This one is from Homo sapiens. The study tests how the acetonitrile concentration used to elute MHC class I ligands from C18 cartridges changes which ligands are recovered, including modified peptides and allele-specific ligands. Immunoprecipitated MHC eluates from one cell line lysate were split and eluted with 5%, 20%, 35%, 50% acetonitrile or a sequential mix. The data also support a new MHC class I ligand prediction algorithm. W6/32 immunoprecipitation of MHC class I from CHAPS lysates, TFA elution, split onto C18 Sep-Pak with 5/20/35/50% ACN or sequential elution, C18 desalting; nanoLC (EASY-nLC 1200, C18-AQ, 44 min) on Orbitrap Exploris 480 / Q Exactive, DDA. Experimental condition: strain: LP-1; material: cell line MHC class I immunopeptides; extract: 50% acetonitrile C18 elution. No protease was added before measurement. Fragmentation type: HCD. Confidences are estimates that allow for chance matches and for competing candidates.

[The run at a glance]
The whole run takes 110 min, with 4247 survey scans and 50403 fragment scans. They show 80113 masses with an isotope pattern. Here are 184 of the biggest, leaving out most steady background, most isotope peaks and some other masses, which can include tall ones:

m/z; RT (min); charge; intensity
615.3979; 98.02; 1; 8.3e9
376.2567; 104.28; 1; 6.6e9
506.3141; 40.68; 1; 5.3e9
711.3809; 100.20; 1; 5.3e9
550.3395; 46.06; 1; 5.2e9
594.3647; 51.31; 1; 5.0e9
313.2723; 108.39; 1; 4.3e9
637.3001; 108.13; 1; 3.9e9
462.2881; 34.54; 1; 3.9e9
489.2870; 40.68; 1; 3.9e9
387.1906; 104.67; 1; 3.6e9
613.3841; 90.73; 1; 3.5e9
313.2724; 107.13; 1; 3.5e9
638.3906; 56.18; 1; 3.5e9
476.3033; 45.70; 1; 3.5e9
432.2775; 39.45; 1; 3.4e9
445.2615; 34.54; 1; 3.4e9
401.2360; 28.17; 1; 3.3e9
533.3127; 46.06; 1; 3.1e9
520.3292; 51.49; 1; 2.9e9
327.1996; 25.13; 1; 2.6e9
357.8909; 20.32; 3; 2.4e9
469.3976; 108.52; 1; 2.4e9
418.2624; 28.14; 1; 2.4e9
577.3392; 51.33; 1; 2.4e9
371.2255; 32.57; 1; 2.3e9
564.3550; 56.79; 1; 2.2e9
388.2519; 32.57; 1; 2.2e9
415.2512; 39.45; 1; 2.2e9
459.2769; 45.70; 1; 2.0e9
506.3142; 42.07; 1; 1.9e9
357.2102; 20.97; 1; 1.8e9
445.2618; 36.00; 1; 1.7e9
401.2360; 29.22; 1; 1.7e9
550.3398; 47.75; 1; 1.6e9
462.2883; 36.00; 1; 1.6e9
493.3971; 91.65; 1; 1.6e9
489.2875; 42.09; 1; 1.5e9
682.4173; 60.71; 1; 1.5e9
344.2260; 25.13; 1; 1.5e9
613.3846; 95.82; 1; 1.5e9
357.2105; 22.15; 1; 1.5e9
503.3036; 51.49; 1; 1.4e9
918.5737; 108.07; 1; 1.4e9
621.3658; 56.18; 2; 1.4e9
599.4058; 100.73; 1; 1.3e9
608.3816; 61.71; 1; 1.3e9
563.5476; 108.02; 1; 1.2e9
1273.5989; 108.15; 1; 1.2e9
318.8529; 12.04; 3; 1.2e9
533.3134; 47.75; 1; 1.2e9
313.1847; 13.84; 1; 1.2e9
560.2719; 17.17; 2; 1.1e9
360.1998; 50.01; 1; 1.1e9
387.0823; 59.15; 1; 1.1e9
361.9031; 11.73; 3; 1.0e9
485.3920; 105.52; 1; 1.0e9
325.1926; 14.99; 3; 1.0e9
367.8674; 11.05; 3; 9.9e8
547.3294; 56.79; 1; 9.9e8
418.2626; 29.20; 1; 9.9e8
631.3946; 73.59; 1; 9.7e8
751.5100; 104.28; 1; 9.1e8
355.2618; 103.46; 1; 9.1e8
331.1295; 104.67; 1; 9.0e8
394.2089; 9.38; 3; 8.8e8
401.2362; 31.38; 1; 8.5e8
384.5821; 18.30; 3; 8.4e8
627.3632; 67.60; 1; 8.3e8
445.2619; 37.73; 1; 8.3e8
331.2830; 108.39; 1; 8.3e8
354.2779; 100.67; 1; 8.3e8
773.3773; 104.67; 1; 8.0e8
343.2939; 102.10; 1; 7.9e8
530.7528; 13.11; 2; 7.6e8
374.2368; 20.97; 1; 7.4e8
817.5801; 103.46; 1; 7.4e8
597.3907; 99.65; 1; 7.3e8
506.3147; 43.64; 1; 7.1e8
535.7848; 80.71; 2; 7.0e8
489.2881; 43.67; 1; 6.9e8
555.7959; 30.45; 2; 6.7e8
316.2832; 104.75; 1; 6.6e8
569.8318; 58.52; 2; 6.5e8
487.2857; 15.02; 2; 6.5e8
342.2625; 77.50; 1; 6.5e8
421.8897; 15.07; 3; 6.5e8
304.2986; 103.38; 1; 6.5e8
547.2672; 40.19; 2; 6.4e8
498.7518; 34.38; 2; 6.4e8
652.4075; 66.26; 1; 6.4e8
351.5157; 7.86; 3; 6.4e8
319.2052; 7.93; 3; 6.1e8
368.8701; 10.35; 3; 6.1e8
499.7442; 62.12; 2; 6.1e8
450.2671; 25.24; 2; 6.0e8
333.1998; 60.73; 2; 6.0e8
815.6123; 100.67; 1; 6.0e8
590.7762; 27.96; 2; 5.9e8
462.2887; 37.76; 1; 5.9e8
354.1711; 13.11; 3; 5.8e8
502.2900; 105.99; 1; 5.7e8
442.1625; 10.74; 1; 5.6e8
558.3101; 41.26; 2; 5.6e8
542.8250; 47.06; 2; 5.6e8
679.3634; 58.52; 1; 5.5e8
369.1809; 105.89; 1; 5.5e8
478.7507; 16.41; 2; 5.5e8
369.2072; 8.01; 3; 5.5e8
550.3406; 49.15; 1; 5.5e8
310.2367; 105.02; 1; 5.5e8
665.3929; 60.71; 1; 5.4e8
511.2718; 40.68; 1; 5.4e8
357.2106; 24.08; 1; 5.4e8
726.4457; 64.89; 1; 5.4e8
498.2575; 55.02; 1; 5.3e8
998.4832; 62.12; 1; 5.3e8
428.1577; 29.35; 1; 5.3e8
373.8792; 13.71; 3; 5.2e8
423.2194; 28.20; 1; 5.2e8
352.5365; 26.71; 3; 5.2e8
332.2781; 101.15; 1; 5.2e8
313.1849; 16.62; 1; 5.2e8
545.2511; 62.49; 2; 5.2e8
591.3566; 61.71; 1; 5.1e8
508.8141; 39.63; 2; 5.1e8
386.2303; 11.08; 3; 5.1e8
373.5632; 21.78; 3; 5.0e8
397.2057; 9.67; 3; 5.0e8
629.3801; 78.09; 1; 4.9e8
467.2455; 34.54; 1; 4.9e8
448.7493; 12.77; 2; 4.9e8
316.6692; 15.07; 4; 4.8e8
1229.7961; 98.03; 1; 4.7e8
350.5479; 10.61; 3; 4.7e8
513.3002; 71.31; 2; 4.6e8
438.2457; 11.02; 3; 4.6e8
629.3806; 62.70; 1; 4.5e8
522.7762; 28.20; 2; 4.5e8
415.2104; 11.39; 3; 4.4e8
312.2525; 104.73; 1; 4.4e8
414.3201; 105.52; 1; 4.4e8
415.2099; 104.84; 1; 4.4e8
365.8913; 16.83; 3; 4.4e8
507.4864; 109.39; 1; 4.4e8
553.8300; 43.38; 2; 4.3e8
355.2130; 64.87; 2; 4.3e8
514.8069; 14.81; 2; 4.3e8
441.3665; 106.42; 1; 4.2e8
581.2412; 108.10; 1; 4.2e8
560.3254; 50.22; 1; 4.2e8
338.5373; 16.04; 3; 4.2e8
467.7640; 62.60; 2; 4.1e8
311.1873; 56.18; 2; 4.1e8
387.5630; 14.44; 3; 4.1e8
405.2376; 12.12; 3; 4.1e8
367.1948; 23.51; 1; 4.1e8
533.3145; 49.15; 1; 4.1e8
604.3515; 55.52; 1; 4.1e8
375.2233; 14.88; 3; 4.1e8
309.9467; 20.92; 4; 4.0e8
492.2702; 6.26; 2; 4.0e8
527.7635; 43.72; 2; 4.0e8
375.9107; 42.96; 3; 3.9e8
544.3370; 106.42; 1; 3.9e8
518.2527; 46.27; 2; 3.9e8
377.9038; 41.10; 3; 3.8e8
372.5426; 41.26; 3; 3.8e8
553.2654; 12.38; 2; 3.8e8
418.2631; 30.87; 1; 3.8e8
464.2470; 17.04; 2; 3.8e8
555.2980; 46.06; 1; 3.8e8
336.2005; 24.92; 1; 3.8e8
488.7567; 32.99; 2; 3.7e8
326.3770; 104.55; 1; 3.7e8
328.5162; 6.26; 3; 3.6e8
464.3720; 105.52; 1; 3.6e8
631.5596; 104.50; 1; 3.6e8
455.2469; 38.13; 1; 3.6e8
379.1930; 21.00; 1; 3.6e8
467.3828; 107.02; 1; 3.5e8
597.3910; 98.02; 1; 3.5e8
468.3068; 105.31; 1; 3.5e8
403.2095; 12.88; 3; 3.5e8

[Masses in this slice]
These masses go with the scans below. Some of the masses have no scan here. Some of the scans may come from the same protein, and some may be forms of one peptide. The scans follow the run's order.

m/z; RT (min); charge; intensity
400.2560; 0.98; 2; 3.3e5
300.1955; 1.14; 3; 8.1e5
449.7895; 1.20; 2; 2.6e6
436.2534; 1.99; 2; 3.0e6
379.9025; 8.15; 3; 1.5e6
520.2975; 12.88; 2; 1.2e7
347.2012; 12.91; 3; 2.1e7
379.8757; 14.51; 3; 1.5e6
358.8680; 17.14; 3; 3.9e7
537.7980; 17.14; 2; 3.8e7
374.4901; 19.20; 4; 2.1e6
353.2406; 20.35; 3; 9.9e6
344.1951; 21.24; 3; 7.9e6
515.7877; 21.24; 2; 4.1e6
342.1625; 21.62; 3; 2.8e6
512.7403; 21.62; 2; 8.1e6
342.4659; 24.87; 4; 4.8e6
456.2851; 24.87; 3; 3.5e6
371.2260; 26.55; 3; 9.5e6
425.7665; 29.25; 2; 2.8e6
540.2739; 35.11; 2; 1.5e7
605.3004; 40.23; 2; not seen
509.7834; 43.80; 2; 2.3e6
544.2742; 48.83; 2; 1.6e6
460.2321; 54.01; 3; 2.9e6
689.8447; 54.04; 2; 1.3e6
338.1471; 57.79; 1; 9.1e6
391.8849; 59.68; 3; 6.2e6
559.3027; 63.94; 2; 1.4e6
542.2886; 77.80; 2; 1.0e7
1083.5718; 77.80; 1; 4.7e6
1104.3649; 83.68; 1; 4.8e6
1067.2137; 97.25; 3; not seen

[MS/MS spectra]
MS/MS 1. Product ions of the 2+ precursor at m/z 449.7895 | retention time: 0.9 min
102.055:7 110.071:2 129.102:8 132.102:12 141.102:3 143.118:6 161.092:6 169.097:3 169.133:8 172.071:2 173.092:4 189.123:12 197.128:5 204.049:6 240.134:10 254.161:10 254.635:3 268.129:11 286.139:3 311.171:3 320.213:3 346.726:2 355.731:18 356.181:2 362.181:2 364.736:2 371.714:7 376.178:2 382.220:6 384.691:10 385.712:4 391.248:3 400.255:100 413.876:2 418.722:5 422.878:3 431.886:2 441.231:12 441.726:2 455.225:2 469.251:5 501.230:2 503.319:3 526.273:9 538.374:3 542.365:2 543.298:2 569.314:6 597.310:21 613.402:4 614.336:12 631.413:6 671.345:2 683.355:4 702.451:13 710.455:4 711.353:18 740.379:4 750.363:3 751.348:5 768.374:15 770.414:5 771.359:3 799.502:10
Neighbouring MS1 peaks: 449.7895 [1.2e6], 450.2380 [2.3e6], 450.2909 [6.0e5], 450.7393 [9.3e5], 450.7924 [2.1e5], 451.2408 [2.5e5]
Best hit: VPAKKITAA
Match confidence: secure
Source protein: Large ribosomal subunit protein eL14 (RPL14, P50914)
Annotated peaks: 161.092: y2, 503.319: y5, 631.413: y6, 702.451: y7, 799.502: y8, 400.255: y8 2+, 197.128: b2, 613.402: y6-H2O, 391.248: y8-H2O 2+, 169.133: a2, 538.374: int(PAKKI)
Further peaks fit a co-eluting peptide: RPQSGANGL, charge 2, m/z 450.24; its peaks: 132.102: y1, 189.123: y2, 254.161: b2, 382.220: b3, 469.251: b4, 526.273: b5, 597.310: b6, 711.353: b7, 768.374: b8

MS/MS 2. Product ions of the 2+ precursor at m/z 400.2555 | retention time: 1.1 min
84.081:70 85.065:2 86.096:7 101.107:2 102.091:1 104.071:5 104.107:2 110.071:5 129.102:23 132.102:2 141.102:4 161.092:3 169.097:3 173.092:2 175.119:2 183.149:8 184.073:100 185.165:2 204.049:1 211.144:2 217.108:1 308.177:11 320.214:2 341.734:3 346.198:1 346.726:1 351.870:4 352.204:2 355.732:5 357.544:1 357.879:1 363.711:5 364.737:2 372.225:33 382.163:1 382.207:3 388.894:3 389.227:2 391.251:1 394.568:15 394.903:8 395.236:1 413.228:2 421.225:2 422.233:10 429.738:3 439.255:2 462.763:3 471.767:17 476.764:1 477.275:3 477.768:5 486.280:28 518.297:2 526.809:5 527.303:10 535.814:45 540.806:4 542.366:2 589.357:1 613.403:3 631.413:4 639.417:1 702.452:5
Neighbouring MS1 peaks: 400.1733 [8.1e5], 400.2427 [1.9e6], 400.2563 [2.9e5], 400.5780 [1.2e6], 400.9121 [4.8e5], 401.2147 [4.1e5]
Compared with scan 1, this peptide measures about 99.07 Da lighter. Recurring here: scan 1's y2, y6 and y7.
Best hit: PAKKITAA
Match confidence: probable
Source protein: Large ribosomal subunit protein eL14 (RPL14, P50914)
Annotated peaks: 161.092: y2, 631.413: y6, 702.452: y7, 169.097: b2, 639.417: b6, 320.214: b6 2+, 355.732: b7 2+, 613.403: y6-H2O, 346.726: b7-H2O 2+, 141.102: a2, 391.251: parent-H2O 2+, 84.081: imm K-NH3, 86.096: imm L/I, 101.107: imm K

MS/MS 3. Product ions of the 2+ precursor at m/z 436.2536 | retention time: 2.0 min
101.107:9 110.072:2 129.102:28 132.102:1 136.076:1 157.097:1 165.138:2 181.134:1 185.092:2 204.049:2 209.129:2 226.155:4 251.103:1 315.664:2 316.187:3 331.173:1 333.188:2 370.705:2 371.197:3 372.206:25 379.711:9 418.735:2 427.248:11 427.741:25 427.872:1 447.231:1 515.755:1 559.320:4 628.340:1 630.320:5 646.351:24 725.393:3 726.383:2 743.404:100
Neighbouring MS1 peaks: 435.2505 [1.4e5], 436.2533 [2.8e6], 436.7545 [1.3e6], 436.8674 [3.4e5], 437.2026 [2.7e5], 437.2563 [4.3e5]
Best hit: KPSSRPSL
Match confidence: secure
Source protein: Serine/threonine-protein kinase pim-2 (PIM2, Q9P1W9)
Annotated peaks: 132.102: y1, 316.187: y3, 559.320: y5, 646.351: y6, 743.404: y7, 372.206: y7 2+, 226.155: b2, 370.705: b7 2+, 628.340: y6-H2O, 725.393: y7-H2O, 726.383: y7-NH3, 209.129: b2-NH3, 101.107: a1, 427.248: parent-H2O 2+, 427.741: parent-NH3 2+, 157.097: int(PS-CO), 185.092: int(PS), 331.173: int(SSR)

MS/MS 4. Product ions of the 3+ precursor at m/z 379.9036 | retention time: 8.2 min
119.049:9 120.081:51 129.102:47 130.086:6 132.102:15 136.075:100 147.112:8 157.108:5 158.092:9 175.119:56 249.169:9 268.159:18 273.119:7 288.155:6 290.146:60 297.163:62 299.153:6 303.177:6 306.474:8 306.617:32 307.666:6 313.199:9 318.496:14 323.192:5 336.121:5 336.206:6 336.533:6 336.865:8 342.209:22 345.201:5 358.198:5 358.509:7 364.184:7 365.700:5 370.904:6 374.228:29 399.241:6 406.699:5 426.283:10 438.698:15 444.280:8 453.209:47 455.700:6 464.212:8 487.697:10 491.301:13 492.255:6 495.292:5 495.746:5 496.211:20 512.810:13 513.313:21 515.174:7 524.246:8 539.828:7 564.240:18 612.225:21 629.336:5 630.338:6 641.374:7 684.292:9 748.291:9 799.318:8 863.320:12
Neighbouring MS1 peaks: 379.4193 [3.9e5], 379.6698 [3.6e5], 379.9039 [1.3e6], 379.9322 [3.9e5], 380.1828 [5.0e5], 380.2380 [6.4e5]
Best hit: RRIAQQLPR
Match confidence: secure
Source protein: Zinc finger RNA-binding protein 2 (ZFR2, Q9UPR6)
Annotated peaks: 175.119: y1, 513.313: y4, 641.374: y5, 491.301: y8 2+, 157.108: b2 2+, 249.169: b4 2+, 313.199: b5 2+, 158.092: y1-NH3, 374.228: parent-NH3 3+

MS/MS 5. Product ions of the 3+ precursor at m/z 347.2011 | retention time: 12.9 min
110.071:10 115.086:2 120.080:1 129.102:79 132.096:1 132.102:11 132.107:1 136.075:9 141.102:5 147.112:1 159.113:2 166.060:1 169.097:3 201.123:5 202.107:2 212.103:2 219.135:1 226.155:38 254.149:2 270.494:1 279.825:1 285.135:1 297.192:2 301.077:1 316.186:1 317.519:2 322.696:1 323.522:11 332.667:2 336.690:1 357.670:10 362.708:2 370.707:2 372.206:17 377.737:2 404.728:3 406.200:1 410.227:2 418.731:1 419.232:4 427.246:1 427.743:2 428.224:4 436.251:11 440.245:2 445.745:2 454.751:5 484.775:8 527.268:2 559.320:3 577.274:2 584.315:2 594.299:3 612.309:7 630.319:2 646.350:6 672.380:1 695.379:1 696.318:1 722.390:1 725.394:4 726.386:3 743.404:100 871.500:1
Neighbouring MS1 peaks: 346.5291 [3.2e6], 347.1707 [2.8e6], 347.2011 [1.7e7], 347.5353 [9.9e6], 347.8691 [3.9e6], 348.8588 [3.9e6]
Against scan 3, the neutral mass is about 168.09 Da heavier. Shared peaks include scan 3's y1, y3, y5, y6, y7 and y7 2+. Moved by the same mass, divided by the ion's charge: scan 3's b7 2+ to 454.751 (b9 2+ here).
Best hit: APKPSSRPSL
Match confidence: secure
Source protein: Serine/threonine-protein kinase pim-2 (PIM2, Q9P1W9)
Annotated peaks: 132.102: y1, 219.135: y2, 316.186: y3, 559.320: y5, 646.350: y6, 743.404: y7, 372.206: y7 2+, 871.500: y8, 436.251: y8 2+, 484.775: y9 2+, 323.522: y9 3+, 169.097: b2, 297.192: b3, 362.708: b7 2+, 454.751: b9 2+, 201.123: y2-H2O, 725.394: y7-H2O, 427.246: y8-H2O 2+, 427.743: y8-NH3 2+, 445.745: b9-H2O 2+, 141.102: a2, 226.155: int(PK), 428.224: int(PSSR), 612.309: int(PSSRPS)

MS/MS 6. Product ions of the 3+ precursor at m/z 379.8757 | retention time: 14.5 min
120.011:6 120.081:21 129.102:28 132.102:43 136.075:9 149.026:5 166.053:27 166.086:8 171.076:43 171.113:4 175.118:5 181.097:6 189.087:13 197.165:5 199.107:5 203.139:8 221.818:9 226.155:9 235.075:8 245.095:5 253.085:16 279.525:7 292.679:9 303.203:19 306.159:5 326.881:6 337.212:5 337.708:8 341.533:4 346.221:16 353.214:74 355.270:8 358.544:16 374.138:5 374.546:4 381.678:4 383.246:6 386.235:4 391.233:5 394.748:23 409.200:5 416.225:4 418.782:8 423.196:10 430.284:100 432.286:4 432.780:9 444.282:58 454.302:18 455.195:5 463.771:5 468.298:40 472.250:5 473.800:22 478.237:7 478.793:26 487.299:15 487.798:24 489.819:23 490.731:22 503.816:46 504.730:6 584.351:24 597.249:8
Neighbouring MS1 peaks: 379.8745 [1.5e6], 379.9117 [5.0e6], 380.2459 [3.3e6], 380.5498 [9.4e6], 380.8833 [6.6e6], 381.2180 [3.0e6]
Best hit: no peptide assigned

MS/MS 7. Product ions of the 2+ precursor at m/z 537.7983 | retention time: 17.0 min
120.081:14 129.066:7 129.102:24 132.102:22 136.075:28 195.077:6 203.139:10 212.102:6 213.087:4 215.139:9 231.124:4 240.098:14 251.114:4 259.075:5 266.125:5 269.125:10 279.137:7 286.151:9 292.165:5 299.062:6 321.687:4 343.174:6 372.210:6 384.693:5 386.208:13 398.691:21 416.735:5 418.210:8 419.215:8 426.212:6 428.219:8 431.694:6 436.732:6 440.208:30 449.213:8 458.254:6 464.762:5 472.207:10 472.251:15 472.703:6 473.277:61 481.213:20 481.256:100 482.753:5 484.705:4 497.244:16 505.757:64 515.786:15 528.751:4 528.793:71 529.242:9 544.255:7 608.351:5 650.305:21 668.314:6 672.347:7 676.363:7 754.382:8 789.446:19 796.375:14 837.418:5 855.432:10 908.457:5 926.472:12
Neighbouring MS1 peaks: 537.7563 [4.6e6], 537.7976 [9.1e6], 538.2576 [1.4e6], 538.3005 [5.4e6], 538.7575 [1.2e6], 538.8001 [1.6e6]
Best hit: ERLSRETAL
Match confidence: secure
Source protein: Signal transducer and activator of transcription 5A (STAT5A, P42229) (or a close relative)
Annotated peaks: 132.102: y1, 203.139: y2, 676.363: y6, 789.446: y7, 473.277: y8 2+, 286.151: b2, 321.687: b5 2+, 386.208: b6 2+, 436.732: b7 2+, 472.251: b8 2+, 464.762: y8-NH3 2+, 269.125: b2-NH3, 754.382: b6-NH3, 855.432: b7-NH3, 428.219: b7-NH3 2+, 926.472: b8-NH3, 528.793: parent-H2O 2+

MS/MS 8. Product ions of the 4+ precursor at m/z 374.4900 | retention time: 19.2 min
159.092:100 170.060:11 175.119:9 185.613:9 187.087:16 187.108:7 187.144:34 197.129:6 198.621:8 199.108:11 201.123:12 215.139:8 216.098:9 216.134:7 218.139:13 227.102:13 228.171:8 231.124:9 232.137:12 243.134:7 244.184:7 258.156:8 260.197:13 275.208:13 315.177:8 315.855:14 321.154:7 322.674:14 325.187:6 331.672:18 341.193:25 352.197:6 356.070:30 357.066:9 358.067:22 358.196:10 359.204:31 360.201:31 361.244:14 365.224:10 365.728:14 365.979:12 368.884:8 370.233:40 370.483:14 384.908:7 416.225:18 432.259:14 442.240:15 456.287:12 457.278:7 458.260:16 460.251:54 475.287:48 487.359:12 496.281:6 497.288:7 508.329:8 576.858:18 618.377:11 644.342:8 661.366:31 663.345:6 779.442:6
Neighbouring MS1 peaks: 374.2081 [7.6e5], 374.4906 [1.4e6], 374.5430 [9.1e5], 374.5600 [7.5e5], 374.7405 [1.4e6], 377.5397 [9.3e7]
Best hit: KTIHAELSKLVKK
Match confidence: probable
Source protein: Peptidyl-prolyl cis-trans isomerase FKBP8 (FKBP8, Q14318)
Annotated peaks: 275.208: y2, 487.359: y4, 244.184: y4 2+, 508.329: y9 2+, 576.858: y10 2+, 384.908: y10 3+, 456.287: y12 3+, 232.137: b4-NH3 2+, 663.345: b6-NH3, 496.281: b9-NH3 2+, 370.233: parent-NH3 4+, 370.483: parent-NH3 4+ M+1

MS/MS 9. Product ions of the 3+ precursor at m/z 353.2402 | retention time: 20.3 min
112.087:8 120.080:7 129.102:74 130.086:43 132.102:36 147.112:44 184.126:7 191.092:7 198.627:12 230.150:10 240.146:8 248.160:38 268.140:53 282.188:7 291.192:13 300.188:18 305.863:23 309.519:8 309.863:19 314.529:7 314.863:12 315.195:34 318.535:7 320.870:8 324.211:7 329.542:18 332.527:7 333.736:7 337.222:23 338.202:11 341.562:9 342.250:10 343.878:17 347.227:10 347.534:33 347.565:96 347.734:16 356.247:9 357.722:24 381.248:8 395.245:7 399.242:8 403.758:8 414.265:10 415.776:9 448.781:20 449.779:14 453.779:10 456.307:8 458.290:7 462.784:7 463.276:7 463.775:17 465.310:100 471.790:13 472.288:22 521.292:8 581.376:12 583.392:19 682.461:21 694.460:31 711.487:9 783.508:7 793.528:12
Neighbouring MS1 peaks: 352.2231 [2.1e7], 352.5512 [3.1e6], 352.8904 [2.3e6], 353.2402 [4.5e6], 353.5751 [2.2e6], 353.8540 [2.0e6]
Best hit: KVRITLVTK
Match confidence: secure
Source protein: Proto-oncogene c-Rel (REL, Q04864)
Annotated peaks: 147.112: y1, 248.160: y2, 347.227: y3, 415.776: y7 2+, 465.310: y8 2+, 711.487: b6, 356.247: b6 2+, 456.307: b8 2+, 129.102: y1-H2O, 130.086: y1-NH3, 230.150: y2-H2O, 184.126: b3-NH3 2+, 581.376: b5-NH3, 291.192: b5-NH3 2+, 694.460: b6-NH3, 347.734: b6-NH3 2+, 793.528: b7-NH3, 347.565: parent-NH3 3+, 112.087: imm R-NH3

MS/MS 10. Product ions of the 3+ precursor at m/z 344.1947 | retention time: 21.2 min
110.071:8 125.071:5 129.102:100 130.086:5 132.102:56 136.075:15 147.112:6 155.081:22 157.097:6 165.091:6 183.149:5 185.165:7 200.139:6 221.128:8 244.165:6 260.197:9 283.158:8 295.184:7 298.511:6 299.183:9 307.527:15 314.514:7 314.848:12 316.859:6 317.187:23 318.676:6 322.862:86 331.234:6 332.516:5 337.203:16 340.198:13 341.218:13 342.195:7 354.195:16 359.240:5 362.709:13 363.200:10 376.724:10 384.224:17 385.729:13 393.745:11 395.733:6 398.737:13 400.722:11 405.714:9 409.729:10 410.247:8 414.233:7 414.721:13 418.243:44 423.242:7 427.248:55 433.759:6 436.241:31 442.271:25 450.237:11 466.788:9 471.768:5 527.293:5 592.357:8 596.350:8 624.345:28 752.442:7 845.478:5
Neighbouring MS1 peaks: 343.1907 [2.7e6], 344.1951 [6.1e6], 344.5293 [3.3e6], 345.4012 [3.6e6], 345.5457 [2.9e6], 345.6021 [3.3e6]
Best hit: M[Oxidation]PLRDAAKL
Match confidence: probable
Source protein: Zinc transporter ZIP3 (SLC39A3, Q9BRY0)
Annotated peaks: 132.102: y1, 260.197: y2, 331.234: y3, 337.203: y6 2+, 393.745: y7 2+, 442.271: y8 2+, 295.184: y8 3+, 450.237: b8 2+, 433.759: y8-NH3 2+, 322.862: parent-CH4SO 3+

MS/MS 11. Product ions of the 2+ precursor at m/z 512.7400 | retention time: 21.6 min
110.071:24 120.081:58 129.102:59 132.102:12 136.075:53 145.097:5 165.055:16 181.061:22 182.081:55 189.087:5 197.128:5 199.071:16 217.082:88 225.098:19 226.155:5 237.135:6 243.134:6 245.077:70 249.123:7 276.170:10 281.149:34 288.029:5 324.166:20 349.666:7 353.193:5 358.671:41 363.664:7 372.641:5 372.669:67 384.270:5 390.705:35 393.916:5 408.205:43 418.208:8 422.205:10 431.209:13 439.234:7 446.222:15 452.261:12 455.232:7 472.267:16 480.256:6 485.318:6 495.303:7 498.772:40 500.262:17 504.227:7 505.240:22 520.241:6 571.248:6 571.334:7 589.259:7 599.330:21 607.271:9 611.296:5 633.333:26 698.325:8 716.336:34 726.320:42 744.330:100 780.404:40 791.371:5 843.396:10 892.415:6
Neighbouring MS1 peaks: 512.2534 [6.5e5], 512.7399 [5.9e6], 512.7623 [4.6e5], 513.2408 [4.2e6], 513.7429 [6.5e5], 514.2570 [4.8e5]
Best hit: DEFKSHVY
Match confidence: secure
Source protein: Polypeptide N-acetylgalactosaminyltransferase 18 (GALNT18, Q6P9A2)
Annotated peaks: 182.081: y1, 281.149: y2, 418.208: y3, 505.240: y4, 633.333: y5, 780.404: y6, 390.705: y6 2+, 245.077: b2, 520.241: b4, 607.271: b5, 744.330: b6, 372.669: b6 2+, 843.396: b7, 422.205: b7 2+, 892.415: y7-NH3, 446.222: y7-H2O 2+, 589.259: b5-H2O, 726.320: b6-H2O, 363.664: b6-H2O 2+, 217.082: a2, 716.336: a6, 504.227: parent-NH3 2+, 225.098: int(SH), 237.135: int(HV), 276.170: int(FK), 324.166: int(SHV), 353.193: int(KSH), 452.261: int(KSHV), 500.262: int(FKSH), 110.071: imm H, 120.081: imm F, 136.075: imm Y

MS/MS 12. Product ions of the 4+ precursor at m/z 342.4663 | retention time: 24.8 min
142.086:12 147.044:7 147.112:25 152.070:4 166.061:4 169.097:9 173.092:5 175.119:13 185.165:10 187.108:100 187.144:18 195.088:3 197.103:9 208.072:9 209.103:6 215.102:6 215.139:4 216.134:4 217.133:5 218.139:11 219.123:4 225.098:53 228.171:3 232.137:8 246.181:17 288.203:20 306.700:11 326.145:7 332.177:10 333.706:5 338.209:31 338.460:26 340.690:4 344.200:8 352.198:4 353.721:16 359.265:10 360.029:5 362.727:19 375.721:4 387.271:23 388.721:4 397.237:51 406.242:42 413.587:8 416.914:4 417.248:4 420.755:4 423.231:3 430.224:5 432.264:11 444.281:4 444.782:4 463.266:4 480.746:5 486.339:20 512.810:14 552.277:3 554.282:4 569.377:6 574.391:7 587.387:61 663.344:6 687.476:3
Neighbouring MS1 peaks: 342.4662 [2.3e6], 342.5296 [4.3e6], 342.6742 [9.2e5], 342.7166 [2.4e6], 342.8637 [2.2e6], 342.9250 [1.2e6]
Against scan 8, the neutral mass is about 128.09 Da lighter. Shifted by that mass, divided by the ion's charge: that scan's y2 to 147.112 (y1 here), y4 to 359.265 (y3 here), y9 2+ to 444.281 (y8 2+ here), y10 2+ to 512.810 (y9 2+ here), y12 3+ to 413.587 (y11 3+ here).
Best hit: KTIHAELSKLVK
Match confidence: secure
Source protein: Peptidyl-prolyl cis-trans isomerase FKBP8 (FKBP8, Q14318)
Annotated peaks: 147.112: y1, 246.181: y2, 359.265: y3, 574.391: y5, 687.476: y6, 444.281: y8 2+, 512.810: y9 2+, 413.587: y11 3+, 340.690: b6 2+, 228.171: y2-H2O, 463.266: b4-NH3, 232.137: b4-NH3 2+, 663.344: b6-NH3, 332.177: b6-NH3 2+, 388.721: b7-NH3 2+, 338.209: parent-NH3 4+, 352.198: int(TIH), 423.231: int(TIHA), 338.460: parent-NH3 4+ M+1, 444.782: y8 2+ M+1

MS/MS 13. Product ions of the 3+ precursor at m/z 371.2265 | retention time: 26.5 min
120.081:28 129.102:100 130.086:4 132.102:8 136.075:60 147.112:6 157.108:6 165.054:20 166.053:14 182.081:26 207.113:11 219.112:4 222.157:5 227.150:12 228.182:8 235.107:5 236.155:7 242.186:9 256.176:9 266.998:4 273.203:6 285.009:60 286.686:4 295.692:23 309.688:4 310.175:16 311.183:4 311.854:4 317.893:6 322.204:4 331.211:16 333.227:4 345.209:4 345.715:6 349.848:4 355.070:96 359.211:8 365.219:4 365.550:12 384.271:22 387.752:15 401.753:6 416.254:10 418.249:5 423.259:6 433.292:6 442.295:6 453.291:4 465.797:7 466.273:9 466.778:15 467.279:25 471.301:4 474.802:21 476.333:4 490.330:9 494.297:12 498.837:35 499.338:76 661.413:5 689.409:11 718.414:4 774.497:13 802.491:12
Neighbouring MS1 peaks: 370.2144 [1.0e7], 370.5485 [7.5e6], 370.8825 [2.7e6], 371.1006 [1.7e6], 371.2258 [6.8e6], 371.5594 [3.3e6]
Best hit: RVKSFALKY
Match confidence: secure
Source protein: Retinoblastoma-like protein 1 (RBL1, P28749)
Annotated peaks: 182.081: y1, 310.175: y2, 423.259: y3, 494.297: y4, 256.176: b2, 384.271: b3, 471.301: b4, 236.155: b4 2+, 309.688: b5 2+, 689.409: b6, 345.209: b6 2+, 802.491: b7, 401.753: b7 2+, 465.797: b8 2+, 120.081: b2-NH3 2+, 453.291: b4-H2O, 227.150: b4-H2O 2+, 228.182: a2, 661.413: a6, 774.497: a7, 365.219: parent-H2O 3+, 365.550: parent-NH3 3+, 136.075: imm Y

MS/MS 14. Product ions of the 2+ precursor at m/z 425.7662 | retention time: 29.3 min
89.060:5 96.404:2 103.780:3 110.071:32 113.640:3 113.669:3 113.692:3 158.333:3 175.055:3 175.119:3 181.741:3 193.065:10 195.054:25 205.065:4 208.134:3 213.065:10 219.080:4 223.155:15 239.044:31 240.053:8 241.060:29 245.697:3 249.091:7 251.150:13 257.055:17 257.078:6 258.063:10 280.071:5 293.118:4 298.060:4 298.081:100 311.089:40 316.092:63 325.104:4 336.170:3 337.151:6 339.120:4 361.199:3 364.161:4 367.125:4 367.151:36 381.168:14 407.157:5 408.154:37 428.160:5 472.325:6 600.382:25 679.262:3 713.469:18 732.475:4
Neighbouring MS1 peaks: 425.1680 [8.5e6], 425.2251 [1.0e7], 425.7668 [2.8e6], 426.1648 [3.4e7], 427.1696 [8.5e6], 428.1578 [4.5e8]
Best hit: no reliable match

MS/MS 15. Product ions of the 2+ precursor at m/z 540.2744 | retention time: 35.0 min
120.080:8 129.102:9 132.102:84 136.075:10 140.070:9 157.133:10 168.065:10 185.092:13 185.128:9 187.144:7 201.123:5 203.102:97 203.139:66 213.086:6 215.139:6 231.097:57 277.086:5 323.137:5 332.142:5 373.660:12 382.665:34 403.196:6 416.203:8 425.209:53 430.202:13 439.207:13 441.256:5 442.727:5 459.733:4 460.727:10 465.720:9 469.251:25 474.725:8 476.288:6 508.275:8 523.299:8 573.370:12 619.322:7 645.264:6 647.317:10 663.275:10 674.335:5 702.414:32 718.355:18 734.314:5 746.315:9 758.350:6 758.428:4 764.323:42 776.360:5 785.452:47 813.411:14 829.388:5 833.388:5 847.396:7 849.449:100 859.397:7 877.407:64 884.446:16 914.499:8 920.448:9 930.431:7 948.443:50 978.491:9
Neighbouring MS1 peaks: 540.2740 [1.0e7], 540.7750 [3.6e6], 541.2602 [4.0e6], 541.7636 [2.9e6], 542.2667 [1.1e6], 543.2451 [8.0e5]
Best hit: TEM[Oxidation]ERTLAL
Match confidence: secure
Source protein: Glucose-induced degradation protein 8 homolog (GID8, Q9NWU2)
Annotated peaks: 132.102: y1, 203.139: y2, 573.370: y5, 702.414: y6, 849.449: y7, 978.491: y8, 231.097: b2, 663.275: b5, 332.142: b5 2+, 764.323: b6, 382.665: b6 2+, 877.407: b7, 439.207: b7 2+, 948.443: b8, 474.725: b8 2+, 185.128: y2-H2O, 785.452: y7-CH4SO, 914.499: y8-CH4SO, 213.086: b2-H2O, 645.264: b5-H2O, 323.137: b5-H2O 2+, 746.315: b6-H2O, 373.660: b6-H2O 2+, 813.411: b7-CH4SO, 859.397: b7-H2O, 430.202: b7-H2O 2+, 884.446: b8-CH4SO, 930.431: b8-H2O, 465.720: b8-H2O 2+, 203.102: a2, 920.448: a8, 508.275: parent-CH4SO 2+, 187.144: int(TL-CO), 215.139: int(TL), 277.086: int(EM[Oxidation])

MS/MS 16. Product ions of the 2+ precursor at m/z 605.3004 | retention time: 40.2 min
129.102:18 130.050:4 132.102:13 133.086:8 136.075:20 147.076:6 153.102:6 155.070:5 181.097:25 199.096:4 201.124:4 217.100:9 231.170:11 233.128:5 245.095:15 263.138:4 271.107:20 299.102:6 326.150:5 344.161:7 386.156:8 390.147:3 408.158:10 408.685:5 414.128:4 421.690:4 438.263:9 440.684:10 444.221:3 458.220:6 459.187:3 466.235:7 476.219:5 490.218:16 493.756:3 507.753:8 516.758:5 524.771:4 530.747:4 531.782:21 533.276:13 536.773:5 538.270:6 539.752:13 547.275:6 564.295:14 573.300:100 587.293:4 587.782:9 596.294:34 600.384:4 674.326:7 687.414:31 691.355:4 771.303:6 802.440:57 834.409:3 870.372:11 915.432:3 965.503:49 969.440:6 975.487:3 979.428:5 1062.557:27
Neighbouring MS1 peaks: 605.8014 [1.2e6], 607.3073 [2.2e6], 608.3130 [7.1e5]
Best hit: M[Oxidation]PYDSNRVVL
Match confidence: secure
Source protein: Tyrosine-protein phosphatase non-receptor type 23 (PTPN23, Q9H3S7)
Annotated peaks: 132.102: y1, 231.170: y2, 600.384: y5, 687.414: y6, 802.440: y7, 965.503: y8, 1062.557: y9, 531.782: y9 2+, 245.095: b2, 408.158: b3, 440.684: b7 2+, 979.428: b8, 490.218: b8 2+, 539.752: b9 2+, 181.097: b2-CH4SO, 344.161: b3-CH4SO, 390.147: b3-H2O, 459.187: b4-CH4SO, 915.432: b8-CH4SO, 530.747: b9-H2O 2+, 217.100: a2, 573.300: parent-CH4SO 2+, 596.294: parent-H2O 2+, 136.075: imm Y

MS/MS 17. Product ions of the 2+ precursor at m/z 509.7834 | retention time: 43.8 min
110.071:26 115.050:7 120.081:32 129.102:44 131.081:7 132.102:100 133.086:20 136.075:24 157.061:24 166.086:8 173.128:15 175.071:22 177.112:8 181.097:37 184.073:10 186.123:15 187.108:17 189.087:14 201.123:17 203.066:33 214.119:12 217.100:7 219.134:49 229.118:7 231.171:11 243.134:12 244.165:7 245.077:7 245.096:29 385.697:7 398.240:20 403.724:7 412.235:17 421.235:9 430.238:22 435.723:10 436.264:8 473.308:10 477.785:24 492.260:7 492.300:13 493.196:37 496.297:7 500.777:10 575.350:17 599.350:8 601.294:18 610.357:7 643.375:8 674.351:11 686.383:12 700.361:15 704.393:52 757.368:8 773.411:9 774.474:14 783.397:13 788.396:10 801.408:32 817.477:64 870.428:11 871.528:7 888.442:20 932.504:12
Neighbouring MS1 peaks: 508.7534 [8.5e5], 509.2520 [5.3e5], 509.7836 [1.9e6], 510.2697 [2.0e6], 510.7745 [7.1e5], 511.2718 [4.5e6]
Best hit: M[Oxidation]PTSLKNVL
Match confidence: secure
Source protein: Zinc finger BED domain-containing protein 5 (ZBED5, Q49AG3)
Annotated peaks: 132.102: y1, 231.171: y2, 473.308: y4, 774.474: y7, 871.528: y8, 436.264: y8 2+, 245.096: b2, 674.351: b6, 788.396: b7, 181.097: b2-CH4SO, 610.357: b6-CH4SO, 385.697: b7-H2O 2+, 870.428: b8-NH3, 435.723: b8-NH3 2+, 217.100: a2, 477.785: parent-CH4SO 2+, 500.777: parent-H2O 2+

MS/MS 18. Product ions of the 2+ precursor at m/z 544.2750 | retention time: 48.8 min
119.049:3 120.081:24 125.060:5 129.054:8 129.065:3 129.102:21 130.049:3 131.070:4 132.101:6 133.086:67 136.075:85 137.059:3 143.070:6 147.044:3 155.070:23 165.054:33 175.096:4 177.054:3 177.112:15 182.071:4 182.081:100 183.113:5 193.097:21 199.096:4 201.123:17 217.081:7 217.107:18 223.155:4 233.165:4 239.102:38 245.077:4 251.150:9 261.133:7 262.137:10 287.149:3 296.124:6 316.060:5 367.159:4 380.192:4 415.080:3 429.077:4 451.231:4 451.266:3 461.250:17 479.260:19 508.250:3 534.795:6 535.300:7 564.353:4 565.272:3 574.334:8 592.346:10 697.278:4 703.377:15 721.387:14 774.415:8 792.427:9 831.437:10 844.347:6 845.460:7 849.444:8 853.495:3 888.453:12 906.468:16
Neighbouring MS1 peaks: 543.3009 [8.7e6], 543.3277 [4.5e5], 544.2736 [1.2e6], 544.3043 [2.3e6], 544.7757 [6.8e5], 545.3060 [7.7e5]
Best hit: EVIHLEAGGY
Match confidence: secure
Source protein: Alsin (ALS2, Q96Q42)
Annotated peaks: 182.081: y1, 239.102: y2, 296.124: y3, 367.159: y4, 479.260: b4, 592.346: b5, 721.387: b6, 792.427: b7, 849.444: b8, 906.468: b9, 461.250: b4-H2O, 574.334: b5-H2O, 703.377: b6-H2O, 774.415: b7-H2O, 831.437: b8-H2O, 888.453: b9-H2O, 201.123: a2, 451.266: a4, 564.353: a5, 129.065: int(AG), 223.155: int(IH-CO), 251.150: int(IH), 380.192: int(HLE), 451.231: int(HLEA), 136.075: imm Y

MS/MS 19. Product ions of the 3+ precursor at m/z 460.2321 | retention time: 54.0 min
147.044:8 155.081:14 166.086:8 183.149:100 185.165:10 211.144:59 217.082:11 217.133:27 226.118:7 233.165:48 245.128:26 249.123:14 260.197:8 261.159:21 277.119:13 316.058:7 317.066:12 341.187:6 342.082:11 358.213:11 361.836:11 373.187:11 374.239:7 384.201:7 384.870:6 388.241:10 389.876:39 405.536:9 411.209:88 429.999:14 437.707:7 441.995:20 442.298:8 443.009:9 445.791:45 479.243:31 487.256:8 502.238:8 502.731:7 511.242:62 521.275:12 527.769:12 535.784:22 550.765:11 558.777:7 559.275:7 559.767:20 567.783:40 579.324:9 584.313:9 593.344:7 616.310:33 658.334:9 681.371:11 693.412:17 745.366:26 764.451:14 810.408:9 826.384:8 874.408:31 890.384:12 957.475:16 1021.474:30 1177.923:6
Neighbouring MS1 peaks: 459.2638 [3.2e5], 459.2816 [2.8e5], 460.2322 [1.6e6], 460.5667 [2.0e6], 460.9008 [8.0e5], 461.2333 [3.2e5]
Best hit: FPLFESHM[Oxidation]NKL
Match confidence: secure
Source protein: Folliculin-interacting protein 1 (FNIP1, Q8TF40)
Annotated peaks: 260.197: y2, 374.239: y3, 521.275: y4, 658.334: y5, 745.366: y6, 373.187: y6 2+, 874.408: y7, 437.707: y7 2+, 1021.474: y8, 511.242: y8 2+, 567.783: y9 2+, 616.310: y10 2+, 411.209: y10 3+, 245.128: b2, 358.213: b3, 681.371: y6-CH4SO, 341.187: y6-CH4SO 2+, 810.408: y7-CH4SO, 957.475: y8-CH4SO, 479.243: y8-CH4SO 2+, 502.238: y8-H2O 2+, 502.731: y8-NH3 2+, 535.784: y9-CH4SO 2+, 558.777: y9-H2O 2+, 559.275: y9-NH3 2+, 584.313: y10-CH4SO 2+, 217.133: a2, 487.256: int(PLFE)

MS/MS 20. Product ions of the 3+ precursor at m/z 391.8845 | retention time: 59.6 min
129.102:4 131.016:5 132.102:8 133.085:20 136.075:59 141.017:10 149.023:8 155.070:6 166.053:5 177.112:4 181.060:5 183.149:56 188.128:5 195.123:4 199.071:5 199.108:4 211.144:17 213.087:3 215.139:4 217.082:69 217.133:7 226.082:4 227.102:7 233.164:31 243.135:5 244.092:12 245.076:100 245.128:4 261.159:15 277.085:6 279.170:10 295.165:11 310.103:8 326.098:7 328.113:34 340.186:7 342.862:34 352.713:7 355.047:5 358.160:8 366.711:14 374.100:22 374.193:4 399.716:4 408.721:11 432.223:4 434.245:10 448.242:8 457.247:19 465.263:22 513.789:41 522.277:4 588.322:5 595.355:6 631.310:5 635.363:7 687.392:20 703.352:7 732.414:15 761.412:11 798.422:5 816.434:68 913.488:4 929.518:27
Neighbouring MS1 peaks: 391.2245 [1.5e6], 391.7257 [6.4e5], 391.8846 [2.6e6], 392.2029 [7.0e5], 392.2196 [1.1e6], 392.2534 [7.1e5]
Best hit: FPIEVRHYL
Match confidence: secure
Source protein: Signal transducer and activator of transcription 5A (STAT5A, P42229) (or a close relative)
Annotated peaks: 132.102: y1, 295.165: y2, 432.223: y3, 588.322: y4, 687.392: y5, 816.434: y6, 408.721: y6 2+, 929.518: y7, 465.263: y7 2+, 513.789: y8 2+, 342.862: y8 3+, 245.128: b2, 798.422: y6-H2O, 399.716: y6-H2O 2+, 217.133: a2, 340.186: int(PIE), 522.277: int(EVRH), 595.355: int(PIEVR), 732.414: int(PIEVRH), 136.075: imm Y

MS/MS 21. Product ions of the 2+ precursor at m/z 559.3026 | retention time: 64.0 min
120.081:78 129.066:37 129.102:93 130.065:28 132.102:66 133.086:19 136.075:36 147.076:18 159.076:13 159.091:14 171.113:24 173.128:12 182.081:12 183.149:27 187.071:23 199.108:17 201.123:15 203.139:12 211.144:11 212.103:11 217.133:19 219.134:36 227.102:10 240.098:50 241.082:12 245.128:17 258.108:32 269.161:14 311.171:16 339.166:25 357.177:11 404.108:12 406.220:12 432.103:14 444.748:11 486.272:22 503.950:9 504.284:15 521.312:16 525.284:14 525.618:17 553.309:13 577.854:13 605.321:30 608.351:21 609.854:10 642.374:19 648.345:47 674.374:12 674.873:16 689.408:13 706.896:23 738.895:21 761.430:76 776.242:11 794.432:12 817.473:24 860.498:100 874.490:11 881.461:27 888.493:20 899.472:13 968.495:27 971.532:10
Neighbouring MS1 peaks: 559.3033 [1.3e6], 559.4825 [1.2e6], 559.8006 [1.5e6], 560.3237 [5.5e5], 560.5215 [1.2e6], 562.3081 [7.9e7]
Best hit: EQVLRWSSL
Match confidence: secure
Source protein: Arf-GAP with Rho-GAP domain, ANK repeat and PH domain-containing protein 2 (ARAP2, Q8WZ64)
Annotated peaks: 132.102: y1, 219.134: y2, 648.345: y5, 761.430: y6, 860.498: y7, 258.108: b2, 357.177: b3, 899.472: b7, 201.123: y2-H2O, 971.532: y8-NH3, 486.272: y8-NH3 2+, 240.098: b2-H2O, 241.082: b2-NH3, 339.166: b3-H2O, 608.351: b5-H2O, 794.432: b6-H2O, 881.461: b7-H2O, 968.495: b8-H2O, 159.091: imm W

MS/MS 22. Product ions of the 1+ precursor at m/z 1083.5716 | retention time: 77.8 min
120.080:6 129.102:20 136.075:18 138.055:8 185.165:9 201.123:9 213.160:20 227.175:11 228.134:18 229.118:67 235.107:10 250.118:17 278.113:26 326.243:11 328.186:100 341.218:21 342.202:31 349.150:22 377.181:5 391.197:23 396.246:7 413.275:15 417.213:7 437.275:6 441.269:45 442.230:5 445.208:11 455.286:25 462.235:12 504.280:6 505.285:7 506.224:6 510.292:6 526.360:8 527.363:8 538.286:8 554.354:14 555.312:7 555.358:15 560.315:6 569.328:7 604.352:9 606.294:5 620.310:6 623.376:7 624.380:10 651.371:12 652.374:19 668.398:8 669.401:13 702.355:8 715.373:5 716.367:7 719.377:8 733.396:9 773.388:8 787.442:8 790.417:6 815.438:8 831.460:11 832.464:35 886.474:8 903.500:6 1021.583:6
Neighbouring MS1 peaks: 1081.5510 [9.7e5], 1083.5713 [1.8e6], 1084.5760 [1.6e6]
Best hit: VEVLLNYAY
Match confidence: secure
Source protein: Influenza virus NS1A-binding protein (IVNS1ABP, Q9Y6Y0)
Annotated peaks: 229.118: b2, 328.186: b3, 441.269: b4, 554.354: b5, 668.398: b6, 831.460: b7, 235.107: y2-H2O, 651.371: b6-NH3, 201.123: a2, 413.275: a4, 526.360: a5, 326.243: int(VLL), 341.218: int(LLN), 342.202: int(EVL), 349.150: int(NYA), 391.197: int(LNY), 455.286: int(EVLL), 462.235: int(LNYA), 504.280: int(LLNY), 136.075: imm Y

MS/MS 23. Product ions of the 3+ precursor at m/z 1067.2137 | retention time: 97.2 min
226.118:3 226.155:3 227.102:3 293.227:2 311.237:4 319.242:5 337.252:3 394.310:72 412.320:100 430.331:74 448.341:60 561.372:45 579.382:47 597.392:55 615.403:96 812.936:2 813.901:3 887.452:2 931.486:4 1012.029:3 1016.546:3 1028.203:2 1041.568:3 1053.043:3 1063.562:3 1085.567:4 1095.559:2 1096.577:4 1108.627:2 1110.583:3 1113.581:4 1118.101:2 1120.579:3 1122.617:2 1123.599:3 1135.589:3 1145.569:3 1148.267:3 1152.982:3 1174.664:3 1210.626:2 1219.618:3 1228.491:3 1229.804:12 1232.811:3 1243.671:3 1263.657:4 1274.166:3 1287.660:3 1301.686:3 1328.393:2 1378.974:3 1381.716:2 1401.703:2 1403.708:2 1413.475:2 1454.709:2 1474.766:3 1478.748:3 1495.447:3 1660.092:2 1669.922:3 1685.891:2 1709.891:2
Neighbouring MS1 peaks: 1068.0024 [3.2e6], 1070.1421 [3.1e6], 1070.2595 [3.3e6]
Best hit: no peptide assigned

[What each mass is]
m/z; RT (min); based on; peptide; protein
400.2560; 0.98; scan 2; PAKKITAA; RPL14
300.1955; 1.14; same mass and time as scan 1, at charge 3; VPAKKITAA; RPL14
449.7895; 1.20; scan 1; VPAKKITAA; RPL14
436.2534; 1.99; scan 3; KPSSRPSL; PIM2
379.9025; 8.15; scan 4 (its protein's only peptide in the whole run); RRIAQQLPR; ZFR2 (rests on one peptide)
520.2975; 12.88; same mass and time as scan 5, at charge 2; APKPSSRPSL; PIM2
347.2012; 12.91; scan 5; APKPSSRPSL; PIM2
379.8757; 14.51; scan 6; unassigned; -
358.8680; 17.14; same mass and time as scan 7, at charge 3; ERLSRETAL; STAT5A (or a close relative)
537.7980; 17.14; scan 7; ERLSRETAL; STAT5A (or a close relative)
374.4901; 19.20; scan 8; KTIHAELSKLVKK; FKBP8
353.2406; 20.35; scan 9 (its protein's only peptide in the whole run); KVRITLVTK; REL (rests on one peptide)
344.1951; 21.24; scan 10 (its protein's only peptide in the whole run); M[Oxidation]PLRDAAKL; SLC39A3 (rests on one peptide)
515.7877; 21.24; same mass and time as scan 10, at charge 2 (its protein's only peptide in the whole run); M[Oxidation]PLRDAAKL; SLC39A3 (rests on one peptide)
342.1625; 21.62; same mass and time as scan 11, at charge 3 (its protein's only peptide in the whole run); DEFKSHVY; GALNT18 (rests on one peptide)
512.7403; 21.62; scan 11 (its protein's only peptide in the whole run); DEFKSHVY; GALNT18 (rests on one peptide)
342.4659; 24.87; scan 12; KTIHAELSKLVK; FKBP8
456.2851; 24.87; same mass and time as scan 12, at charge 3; KTIHAELSKLVK; FKBP8
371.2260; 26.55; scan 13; RVKSFALKY; RBL1
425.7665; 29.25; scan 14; unassigned; -
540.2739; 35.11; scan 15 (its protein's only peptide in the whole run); TEM[Oxidation]ERTLAL; GID8 (rests on one peptide)
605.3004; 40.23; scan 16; M[Oxidation]PYDSNRVVL; PTPN23
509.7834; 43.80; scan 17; M[Oxidation]PTSLKNVL; ZBED5
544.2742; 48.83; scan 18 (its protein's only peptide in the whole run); EVIHLEAGGY; ALS2 (rests on one peptide)
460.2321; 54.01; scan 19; FPLFESHM[Oxidation]NKL; FNIP1
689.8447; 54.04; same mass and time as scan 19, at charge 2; FPLFESHM[Oxidation]NKL; FNIP1
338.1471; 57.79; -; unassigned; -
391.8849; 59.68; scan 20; FPIEVRHYL; STAT5A (or a close relative)
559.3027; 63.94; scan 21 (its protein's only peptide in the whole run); EQVLRWSSL; ARAP2 (rests on one peptide)
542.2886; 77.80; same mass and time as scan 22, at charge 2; VEVLLNYAY; IVNS1ABP
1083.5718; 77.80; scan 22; VEVLLNYAY; IVNS1ABP
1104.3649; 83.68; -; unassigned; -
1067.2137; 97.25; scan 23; unassigned; -

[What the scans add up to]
- Scans 1 and 2: 2 peptides of Large ribosomal subunit protein eL14 (RPL14, P50914). These scans cover residues 161-169 of its 215 residues.
- Scans 3 and 5: 2 peptides of Serine/threonine-protein kinase pim-2 (PIM2, Q9P1W9). These scans cover residues 268-277 of its 311 residues.
- Scans 7 and 20: 2 peptides of Signal transducer and activator of transcription 5A (STAT5A, P42229). These scans cover residues 26-34 and 196-204 of its 794 residues. Each could also come from a close relative.
- Scans 8 and 12: 2 peptides of Peptidyl-prolyl cis-trans isomerase FKBP8 (FKBP8, Q14318). These scans cover residues 340-352 of its 412 residues.